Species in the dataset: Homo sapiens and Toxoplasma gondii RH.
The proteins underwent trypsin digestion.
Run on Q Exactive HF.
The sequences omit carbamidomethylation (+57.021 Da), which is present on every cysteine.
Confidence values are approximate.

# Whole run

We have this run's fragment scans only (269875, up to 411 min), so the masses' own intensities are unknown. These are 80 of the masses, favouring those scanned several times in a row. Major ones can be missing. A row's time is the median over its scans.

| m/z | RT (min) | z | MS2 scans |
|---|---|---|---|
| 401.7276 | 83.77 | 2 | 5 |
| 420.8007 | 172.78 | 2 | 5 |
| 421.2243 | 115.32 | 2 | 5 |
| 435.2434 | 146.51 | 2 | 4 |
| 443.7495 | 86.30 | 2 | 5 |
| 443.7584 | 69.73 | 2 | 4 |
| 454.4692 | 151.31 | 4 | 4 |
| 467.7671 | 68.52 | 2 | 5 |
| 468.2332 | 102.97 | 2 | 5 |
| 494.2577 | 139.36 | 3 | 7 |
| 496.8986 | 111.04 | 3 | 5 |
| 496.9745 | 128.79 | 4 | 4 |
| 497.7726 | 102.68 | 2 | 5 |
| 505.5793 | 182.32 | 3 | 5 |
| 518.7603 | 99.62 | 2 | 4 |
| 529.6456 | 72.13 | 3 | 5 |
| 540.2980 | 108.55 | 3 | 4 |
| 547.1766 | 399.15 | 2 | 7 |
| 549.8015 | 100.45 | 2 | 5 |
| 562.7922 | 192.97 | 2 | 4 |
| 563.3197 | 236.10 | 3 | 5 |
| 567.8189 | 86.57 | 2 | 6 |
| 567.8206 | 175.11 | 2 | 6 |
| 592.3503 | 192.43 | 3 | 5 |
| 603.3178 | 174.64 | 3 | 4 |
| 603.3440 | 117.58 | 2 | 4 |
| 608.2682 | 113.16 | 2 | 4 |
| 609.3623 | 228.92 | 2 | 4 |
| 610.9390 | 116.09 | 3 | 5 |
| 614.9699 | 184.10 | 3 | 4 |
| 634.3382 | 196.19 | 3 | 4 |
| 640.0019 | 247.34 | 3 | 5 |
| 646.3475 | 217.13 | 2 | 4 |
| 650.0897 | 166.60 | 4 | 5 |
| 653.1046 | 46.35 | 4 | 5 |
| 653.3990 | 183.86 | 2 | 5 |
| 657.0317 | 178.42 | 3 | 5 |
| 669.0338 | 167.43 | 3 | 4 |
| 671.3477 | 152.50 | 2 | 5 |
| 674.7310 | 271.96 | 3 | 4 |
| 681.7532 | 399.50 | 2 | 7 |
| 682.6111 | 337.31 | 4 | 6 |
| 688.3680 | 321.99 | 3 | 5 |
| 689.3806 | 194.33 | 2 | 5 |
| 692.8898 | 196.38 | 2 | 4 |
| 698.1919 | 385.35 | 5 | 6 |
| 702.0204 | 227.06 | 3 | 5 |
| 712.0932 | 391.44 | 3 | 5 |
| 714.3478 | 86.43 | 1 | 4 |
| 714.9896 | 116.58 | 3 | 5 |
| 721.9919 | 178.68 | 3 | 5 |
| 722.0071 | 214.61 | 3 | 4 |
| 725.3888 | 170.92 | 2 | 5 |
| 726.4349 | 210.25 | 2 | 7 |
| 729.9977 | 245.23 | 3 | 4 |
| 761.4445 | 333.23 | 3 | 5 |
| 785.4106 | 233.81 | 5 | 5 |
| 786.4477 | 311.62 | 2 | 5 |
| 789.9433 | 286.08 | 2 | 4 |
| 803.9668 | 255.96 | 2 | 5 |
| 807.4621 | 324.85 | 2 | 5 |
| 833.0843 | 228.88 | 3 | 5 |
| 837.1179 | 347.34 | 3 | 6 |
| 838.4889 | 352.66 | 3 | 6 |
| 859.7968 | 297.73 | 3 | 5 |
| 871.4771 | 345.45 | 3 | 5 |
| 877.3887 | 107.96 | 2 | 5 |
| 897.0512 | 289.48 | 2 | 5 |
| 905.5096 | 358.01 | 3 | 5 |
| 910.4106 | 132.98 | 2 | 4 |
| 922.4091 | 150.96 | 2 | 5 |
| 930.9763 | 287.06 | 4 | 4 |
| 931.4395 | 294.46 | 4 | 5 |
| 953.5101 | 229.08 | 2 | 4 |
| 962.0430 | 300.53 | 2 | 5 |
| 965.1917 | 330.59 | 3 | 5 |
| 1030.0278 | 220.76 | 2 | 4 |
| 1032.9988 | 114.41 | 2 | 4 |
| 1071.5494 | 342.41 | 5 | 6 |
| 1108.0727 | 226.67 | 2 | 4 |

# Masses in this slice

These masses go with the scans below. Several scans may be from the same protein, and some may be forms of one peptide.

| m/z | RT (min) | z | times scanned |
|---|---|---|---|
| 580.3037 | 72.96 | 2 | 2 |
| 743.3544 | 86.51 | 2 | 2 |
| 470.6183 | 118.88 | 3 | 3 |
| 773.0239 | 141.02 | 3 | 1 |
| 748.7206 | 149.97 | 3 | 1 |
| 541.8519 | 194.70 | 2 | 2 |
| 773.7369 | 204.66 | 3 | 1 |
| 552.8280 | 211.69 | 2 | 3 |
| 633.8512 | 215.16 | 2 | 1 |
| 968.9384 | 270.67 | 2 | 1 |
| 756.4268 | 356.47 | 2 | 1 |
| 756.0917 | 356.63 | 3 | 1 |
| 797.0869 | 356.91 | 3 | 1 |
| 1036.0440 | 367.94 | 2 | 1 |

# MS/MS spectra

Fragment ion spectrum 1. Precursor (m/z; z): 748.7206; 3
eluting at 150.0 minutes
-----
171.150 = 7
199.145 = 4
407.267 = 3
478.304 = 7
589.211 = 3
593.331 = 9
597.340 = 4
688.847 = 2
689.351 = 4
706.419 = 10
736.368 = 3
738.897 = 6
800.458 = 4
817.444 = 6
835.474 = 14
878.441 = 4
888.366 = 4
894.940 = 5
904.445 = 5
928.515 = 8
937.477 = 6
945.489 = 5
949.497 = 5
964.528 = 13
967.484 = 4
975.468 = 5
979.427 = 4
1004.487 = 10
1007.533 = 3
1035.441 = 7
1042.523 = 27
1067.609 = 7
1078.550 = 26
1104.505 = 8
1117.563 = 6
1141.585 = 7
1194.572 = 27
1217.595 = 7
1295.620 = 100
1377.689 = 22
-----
Top candidate: AAQVPALGASPYLGWEAEKER isolated at M+1 (55%) / other (45%)
Explained peaks: 689.351 [y11++] | 937.477 [y17++] | 1004.487 [y8] | 1042.523 [y19-NH3++] | 1117.563 [y9] | 1377.689 [y11]

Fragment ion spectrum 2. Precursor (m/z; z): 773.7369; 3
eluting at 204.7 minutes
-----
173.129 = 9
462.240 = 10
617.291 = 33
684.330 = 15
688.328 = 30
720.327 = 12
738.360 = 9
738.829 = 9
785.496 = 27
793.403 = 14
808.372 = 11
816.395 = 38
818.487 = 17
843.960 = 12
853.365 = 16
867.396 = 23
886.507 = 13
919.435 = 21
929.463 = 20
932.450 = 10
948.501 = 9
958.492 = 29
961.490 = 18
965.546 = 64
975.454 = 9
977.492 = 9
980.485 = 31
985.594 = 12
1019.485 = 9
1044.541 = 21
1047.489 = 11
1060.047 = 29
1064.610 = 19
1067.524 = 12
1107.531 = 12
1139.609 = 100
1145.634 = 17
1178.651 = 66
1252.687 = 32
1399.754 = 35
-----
Top candidate: TVLEENPHFLPLLQAPSEER (90%)
Explained peaks: 173.129 [a2] | 617.291 [y5] | 688.328 [y6] | 816.395 [y7] | 929.463 [y8] | 1060.047 [y18++] | 1067.524 [b9] | 1139.609 [y10] | 1252.687 [y11] | 1399.754 [y12]

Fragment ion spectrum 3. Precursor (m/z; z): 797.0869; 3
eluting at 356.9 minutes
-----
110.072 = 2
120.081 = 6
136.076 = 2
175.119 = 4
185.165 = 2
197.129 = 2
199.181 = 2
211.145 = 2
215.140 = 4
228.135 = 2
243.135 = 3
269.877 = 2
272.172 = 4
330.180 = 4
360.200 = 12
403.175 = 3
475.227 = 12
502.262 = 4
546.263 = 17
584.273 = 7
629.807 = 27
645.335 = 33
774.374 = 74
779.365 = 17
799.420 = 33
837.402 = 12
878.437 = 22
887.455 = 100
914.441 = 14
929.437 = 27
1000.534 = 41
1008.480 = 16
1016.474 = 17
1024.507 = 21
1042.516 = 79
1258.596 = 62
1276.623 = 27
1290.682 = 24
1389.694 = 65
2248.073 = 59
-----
Top candidate: ELSAADRDALFSLLIEVADANR (99%)
Explained peaks: 120.081 [Imm-F] | 175.119 [y1] | 215.140 [a2] | 243.135 [b2] | 360.200 [y3] | 475.227 [y4] | 546.263 [y5] | 629.807 [b12-H2O++] | 645.335 [y6] | 774.374 [y7] | 887.455 [y8] | 929.437 [b9] | 1000.534 [y9] | 1024.507 [b10-H2O] | 1042.516 [b10] | 1258.596 [b12-H2O] | 1276.623 [b12] | 1389.694 [b13]

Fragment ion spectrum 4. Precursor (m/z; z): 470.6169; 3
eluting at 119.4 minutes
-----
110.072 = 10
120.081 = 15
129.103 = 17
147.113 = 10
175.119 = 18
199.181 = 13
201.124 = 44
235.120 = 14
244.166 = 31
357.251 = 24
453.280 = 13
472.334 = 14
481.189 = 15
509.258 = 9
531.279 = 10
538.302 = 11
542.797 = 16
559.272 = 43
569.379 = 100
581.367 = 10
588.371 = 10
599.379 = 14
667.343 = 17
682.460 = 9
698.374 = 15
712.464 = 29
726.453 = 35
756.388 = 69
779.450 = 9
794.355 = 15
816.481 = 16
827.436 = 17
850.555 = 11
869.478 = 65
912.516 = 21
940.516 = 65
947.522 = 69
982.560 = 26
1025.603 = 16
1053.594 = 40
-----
Top candidate: HAHGGVPALPALLR isolated at M+1 (75%) / other (25%)
Explained peaks: 110.072 [Imm-H] | 175.119 [y1] | 531.279 [a6] | 559.272 [b6] | 569.379 [y5] | 682.460 [y6] | 850.555 [y8]

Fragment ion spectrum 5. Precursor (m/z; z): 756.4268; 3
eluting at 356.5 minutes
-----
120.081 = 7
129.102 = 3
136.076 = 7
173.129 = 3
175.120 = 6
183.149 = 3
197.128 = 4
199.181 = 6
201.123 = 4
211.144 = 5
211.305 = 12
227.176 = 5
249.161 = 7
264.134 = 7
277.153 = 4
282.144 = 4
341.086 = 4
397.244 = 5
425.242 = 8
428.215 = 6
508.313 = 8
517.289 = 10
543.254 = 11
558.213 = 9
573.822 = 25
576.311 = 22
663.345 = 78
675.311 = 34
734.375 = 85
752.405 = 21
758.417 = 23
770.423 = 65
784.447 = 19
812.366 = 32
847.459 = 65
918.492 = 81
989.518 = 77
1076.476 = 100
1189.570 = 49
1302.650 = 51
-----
Top candidate: QVGAFGPLPPSLLAALASSVSQR isolated at M+1 (90%)
Explained peaks: 120.081 [Imm-F] | 173.129 [int SL-CO] | 175.120 [y1] | 183.149 [int PL-CO] | 199.181 [int LL-CO] | 201.123 [int SL] | 211.144 [int PL] | 227.176 [int LL] | 264.134 [int PPS-H2O] | 282.144 [int PPS] | 508.313 [int PPSLL] | 543.254 [b6-NH3] | 576.311 [y5] | 663.345 [y6] | 734.375 [y7] | 752.405 [b8-H2O] | 770.423 [b8] | 847.459 [y8] | 918.492 [y9]

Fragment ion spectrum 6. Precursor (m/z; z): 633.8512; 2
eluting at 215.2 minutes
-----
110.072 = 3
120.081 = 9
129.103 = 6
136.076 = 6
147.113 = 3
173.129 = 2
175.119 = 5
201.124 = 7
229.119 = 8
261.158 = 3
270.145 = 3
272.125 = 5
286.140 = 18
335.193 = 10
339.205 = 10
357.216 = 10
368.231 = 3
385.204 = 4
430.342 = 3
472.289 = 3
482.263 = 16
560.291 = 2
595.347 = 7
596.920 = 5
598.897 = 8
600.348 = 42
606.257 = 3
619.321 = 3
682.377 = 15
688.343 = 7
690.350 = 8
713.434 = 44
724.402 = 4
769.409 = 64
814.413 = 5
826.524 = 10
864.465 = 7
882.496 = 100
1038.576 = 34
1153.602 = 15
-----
Top candidate: LDGVLSSLFSTK (99%)
Explained peaks: 120.081 [Imm-F] | 129.103 [y1-H2O] | 147.113 [y1] | 201.124 [a2] | 229.119 [b2] | 261.158 [int LF] | 272.125 [int DGV] | 286.140 [b3] | 335.193 [y3] | 357.216 [a4] | 385.204 [b4] | 482.263 [y4] | 595.347 [y5] | 682.377 [y6] | 769.409 [y7] | 882.496 [y8] | 1038.576 [y10] | 1153.602 [y11]

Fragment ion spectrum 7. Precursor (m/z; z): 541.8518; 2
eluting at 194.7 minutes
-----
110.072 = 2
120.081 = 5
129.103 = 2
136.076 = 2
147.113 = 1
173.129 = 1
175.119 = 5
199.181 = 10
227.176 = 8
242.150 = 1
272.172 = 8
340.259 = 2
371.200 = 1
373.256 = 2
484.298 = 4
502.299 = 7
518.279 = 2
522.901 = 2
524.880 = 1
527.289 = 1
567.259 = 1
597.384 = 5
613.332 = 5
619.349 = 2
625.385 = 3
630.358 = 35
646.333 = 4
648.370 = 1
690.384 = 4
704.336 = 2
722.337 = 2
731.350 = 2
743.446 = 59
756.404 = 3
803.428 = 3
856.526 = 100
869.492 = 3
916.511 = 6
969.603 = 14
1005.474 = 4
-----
Top candidate: LLLLQEVVR (99%)
Explained peaks: 175.119 [y1] | 199.181 [a2] | 227.176 [b2] | 242.150 [int LQ] | 340.259 [b3] | 373.256 [y3] | 502.299 [y4] | 613.332 [y5-NH3] | 630.358 [y5] | 743.446 [y6] | 856.526 [y7] | 969.603 [y8]

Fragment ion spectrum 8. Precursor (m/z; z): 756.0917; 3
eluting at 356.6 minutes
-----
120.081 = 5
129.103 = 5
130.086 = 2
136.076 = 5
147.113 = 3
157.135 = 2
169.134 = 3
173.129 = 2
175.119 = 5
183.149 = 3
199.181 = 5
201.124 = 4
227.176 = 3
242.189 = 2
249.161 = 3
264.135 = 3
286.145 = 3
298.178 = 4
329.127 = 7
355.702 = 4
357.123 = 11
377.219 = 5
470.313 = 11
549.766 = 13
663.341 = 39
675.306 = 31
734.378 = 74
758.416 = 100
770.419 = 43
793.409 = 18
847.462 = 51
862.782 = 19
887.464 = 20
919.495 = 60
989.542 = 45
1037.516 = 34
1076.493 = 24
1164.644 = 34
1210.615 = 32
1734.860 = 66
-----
Top candidate: QVGAFGPLPPSLLAALASSVSQR (90%)
Explained peaks: 120.081 [Imm-F] | 175.119 [y1] | 298.178 [int PSL] | 663.341 [y6] | 734.378 [y7] | 770.419 [b8] | 847.462 [y8] | 989.542 [y10] | 1164.644 [b12]

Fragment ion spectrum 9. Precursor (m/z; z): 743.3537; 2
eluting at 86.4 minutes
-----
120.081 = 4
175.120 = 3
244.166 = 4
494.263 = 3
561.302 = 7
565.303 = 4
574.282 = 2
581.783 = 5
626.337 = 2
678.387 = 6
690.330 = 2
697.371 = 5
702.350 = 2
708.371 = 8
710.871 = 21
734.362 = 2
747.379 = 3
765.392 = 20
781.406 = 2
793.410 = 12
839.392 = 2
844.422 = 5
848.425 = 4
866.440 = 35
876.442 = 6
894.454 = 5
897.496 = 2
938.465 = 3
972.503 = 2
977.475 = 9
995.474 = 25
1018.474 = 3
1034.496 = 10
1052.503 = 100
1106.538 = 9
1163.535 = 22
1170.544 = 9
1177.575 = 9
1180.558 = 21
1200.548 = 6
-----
Top candidate: ASFQGETGFGSLER (99%)
Explained peaks: 120.081 [Imm-F] | 175.120 [y1] | 561.302 [y5] | 581.783 [y11-H2O++] | 708.371 [y6] | 747.379 [y7-H2O] | 765.392 [y7] | 848.425 [y8-H2O] | 866.440 [y8] | 977.475 [y9-H2O] | 1034.496 [y10-H2O] | 1052.503 [y10] | 1163.535 [y11-NH3] | 1180.558 [y11]

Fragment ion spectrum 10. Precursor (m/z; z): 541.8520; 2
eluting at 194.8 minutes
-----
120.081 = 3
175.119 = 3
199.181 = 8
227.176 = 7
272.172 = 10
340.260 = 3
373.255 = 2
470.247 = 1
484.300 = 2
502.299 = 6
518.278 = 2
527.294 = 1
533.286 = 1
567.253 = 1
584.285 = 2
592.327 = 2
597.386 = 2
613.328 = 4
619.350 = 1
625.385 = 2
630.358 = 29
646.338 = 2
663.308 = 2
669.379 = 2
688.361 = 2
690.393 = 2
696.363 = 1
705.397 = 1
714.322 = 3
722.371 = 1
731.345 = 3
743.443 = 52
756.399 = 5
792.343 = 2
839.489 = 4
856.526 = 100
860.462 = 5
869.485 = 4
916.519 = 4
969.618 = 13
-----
Same precursor as scan 7 and at about the same time. The peaks in common include scan 7's b3, y1, y3, y4, y5, y6, y7 and y8.
Top candidate: LLLLQEVVR (99%)
Explained peaks: 175.119 [y1] | 199.181 [a2] | 227.176 [b2] | 340.260 [b3] | 373.255 [y3] | 502.299 [y4] | 613.328 [y5-NH3] | 630.358 [y5] | 743.443 [y6] | 856.526 [y7] | 969.618 [y8]

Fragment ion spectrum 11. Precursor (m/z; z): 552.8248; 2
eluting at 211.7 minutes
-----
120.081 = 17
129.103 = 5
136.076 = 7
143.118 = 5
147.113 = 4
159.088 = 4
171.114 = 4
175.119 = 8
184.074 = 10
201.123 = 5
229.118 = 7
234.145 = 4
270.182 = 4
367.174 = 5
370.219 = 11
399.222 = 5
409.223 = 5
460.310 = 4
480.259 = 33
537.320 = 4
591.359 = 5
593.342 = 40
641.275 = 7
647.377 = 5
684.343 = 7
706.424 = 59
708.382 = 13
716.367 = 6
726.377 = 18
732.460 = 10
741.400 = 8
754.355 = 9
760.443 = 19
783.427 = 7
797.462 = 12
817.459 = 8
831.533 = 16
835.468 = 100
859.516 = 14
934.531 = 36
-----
Top candidate: GLVELLAAYR (99%)
Explained peaks: 136.076 [Imm-Y] | 143.118 [a2] | 171.114 [b2] | 175.119 [y1] | 201.123 [int VE-CO] | 229.118 [int VE] | 270.182 [b3] | 399.222 [b4] | 409.223 [y3] | 480.259 [y4] | 593.342 [y5] | 706.424 [y6] | 817.459 [y7-H2O] | 835.468 [y7] | 934.531 [y8]

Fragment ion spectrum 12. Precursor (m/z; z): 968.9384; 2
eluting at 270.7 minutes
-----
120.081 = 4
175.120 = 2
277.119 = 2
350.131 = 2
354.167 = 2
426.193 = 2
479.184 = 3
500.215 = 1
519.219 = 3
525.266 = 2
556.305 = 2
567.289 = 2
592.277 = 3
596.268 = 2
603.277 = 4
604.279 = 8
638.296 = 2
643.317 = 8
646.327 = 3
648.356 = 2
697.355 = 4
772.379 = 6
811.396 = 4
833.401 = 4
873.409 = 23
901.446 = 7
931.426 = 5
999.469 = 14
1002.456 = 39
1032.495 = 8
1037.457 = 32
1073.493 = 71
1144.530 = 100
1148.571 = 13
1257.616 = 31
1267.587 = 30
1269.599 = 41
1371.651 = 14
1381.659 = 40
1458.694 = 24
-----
Top candidate: SDFESNLAAETESFFSR (99%)
Explained peaks: 120.081 [Imm-F] | 175.120 [y1] | 277.119 [int FE] | 350.131 [b3] | 479.184 [b4] | 643.317 [y5] | 873.409 [y7] | 1002.456 [y8] | 1073.493 [y9] | 1144.530 [y10] | 1257.616 [y11] | 1371.651 [y12] | 1458.694 [y13]

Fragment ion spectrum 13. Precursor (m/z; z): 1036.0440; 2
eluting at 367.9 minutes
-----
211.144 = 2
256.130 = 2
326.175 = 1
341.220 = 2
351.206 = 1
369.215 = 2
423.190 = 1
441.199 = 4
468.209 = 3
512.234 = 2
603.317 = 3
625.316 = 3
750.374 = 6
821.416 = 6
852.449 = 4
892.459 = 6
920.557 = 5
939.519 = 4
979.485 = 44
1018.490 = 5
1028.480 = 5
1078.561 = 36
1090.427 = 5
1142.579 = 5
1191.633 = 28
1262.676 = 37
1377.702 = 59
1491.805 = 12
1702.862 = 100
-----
Top candidate: LPASPDIDALVSAAFGELER (99%)
Explained peaks: 211.144 [b2] | 256.130 [int PAS] | 341.220 [a4] | 351.206 [b4-H2O] | 369.215 [b4] | 441.199 [int PDID] | 468.209 [int PASPD] | 512.234 [int PDIDA] | 603.317 [y5] | 625.316 [int PDIDAL] | 750.374 [y6] | 821.416 [y7] | 892.459 [y8] | 979.485 [y9] | 1078.561 [y10] | 1191.633 [y11] | 1262.676 [y12] | 1377.702 [y13] | 1702.862 [y16]

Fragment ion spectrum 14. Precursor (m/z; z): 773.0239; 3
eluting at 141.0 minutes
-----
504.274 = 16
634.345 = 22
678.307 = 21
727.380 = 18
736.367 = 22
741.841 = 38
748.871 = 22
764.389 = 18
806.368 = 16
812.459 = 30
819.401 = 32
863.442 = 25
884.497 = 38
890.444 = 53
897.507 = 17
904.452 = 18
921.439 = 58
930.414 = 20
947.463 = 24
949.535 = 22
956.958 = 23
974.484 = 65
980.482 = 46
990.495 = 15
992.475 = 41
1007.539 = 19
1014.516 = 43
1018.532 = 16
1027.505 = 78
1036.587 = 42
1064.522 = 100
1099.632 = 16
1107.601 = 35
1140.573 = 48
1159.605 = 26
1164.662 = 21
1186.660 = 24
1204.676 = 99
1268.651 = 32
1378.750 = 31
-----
Top candidate: GEM(+15.99)AATEDVEQLHALCELER (99%)
Explained peaks: 748.871 [y12++] | 806.368 [b15++] | 819.401 [y6] | 890.444 [y7] | 921.439 [y15++] | 956.958 [y16++] | 992.475 [y17++] | 1027.505 [y8] | 1140.573 [y9] | 1268.651 [y10]

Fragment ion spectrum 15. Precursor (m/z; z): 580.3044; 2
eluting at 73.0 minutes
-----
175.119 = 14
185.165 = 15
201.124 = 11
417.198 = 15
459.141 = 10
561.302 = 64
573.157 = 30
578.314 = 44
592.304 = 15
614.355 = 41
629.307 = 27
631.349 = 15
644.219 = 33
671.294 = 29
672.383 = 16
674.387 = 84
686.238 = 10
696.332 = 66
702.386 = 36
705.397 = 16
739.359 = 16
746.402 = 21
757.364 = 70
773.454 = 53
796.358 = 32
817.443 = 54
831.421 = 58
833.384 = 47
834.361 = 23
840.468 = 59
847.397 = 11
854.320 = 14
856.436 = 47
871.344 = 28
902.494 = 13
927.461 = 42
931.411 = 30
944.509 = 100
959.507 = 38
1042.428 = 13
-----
Top candidate: EAGEVLSAIDR (99%)
Explained peaks: 175.119 [y1] | 561.302 [y5] | 674.387 [y6] | 739.359 [b8-H2O] | 757.364 [b8] | 773.454 [y7] | 902.494 [y8] | 959.507 [y9]

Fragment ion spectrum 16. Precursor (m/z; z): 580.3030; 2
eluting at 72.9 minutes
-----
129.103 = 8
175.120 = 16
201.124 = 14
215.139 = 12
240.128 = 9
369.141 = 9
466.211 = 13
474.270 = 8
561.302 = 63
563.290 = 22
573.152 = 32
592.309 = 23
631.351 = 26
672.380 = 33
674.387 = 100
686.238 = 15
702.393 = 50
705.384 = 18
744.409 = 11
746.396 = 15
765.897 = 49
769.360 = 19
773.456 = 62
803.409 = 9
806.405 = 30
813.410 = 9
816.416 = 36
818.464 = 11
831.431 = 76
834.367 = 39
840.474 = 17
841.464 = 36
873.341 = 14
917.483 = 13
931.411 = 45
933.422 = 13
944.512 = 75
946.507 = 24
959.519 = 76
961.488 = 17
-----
Same precursor as scan 15 and at about the same time. The peaks in common include that scan's y1, y5, y6, y7 and y9.
Top candidate: EAGEVLSAIDR (99%)
Explained peaks: 175.120 [y1] | 369.141 [b4-H2O] | 474.270 [y4] | 561.302 [y5] | 674.387 [y6] | 773.456 [y7] | 959.519 [y9]

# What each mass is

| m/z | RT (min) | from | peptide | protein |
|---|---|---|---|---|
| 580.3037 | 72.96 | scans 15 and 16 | EAGEVLSAIDR | Putative transmembrane protein (B6KFU8) |
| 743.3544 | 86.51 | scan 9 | ASFQGETGFGSLER | Putative transmembrane protein (B6KFU8) |
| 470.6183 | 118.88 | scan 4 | HAHGGVPALPALLR isolated at M+1 (uncertain) | Conserved oligomeric Golgi complex subunit 5 helical domain-containing protein (A0A7J6JVS3), if the peptide is right |
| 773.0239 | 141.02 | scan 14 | GEM(+15.99)AATEDVEQLHALCELER | Conserved oligomeric Golgi complex subunit 5 helical domain-containing protein (A0A7J6JVS3) |
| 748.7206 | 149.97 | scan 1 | AAQVPALGASPYLGWEAEKER isolated at M+1 (uncertain) | Conserved oligomeric Golgi complex subunit 5 helical domain-containing protein (A0A7J6JVS3), if the peptide is right |
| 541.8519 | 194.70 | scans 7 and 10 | LLLLQEVVR | Conserved oligomeric Golgi complex subunit 5 helical domain-containing protein (A0A7J6JVS3) |
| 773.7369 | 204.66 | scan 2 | TVLEENPHFLPLLQAPSEER | Conserved oligomeric Golgi complex subunit 5 helical domain-containing protein (A0A7J6JVS3) |
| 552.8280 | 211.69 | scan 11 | GLVELLAAYR | Putative transmembrane protein (B6KFU8) |
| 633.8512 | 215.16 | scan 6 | LDGVLSSLFSTK | Conserved oligomeric Golgi complex subunit 5 helical domain-containing protein (A0A7J6JVS3) |
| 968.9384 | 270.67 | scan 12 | SDFESNLAAETESFFSR | Conserved oligomeric Golgi complex subunit 5 helical domain-containing protein (A0A7J6JVS3) |
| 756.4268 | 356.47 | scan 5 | QVGAFGPLPPSLLAALASSVSQR isolated at M+1 | Conserved oligomeric Golgi complex subunit 5 helical domain-containing protein (A0A7J6JVS3) |
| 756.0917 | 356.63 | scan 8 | QVGAFGPLPPSLLAALASSVSQR | Conserved oligomeric Golgi complex subunit 5 helical domain-containing protein (A0A7J6JVS3) |
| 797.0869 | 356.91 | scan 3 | ELSAADRDALFSLLIEVADANR | Putative transmembrane protein (B6KFU8) |
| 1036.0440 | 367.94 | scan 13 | LPASPDIDALVSAAFGELER | Conserved oligomeric Golgi complex subunit 5 helical domain-containing protein (A0A7J6JVS3) |

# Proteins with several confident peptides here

- Scans 2, 5, 6, 7, 8, 10, 12, 13 and 14: 7 peptides of Conserved oligomeric Golgi complex subunit 5 helical domain-containing protein (TGRH88_064580, A0A7J6JVS3, Toxoplasma gondii). These scans cover residues 286-294, 469-485, 543-565, 688-699, 756-775, 856-875 and 985-1004 of its 1463 residues. Scans 1 and 4 may belong here too.
- Scans 3, 9, 11, 15 and 16: 4 peptides of Putative transmembrane protein (BN1205_103160, B6KFU8, Toxoplasma gondii). These scans cover residues 147-156, 163-184, 198-211 and 560-570 of its 633 residues.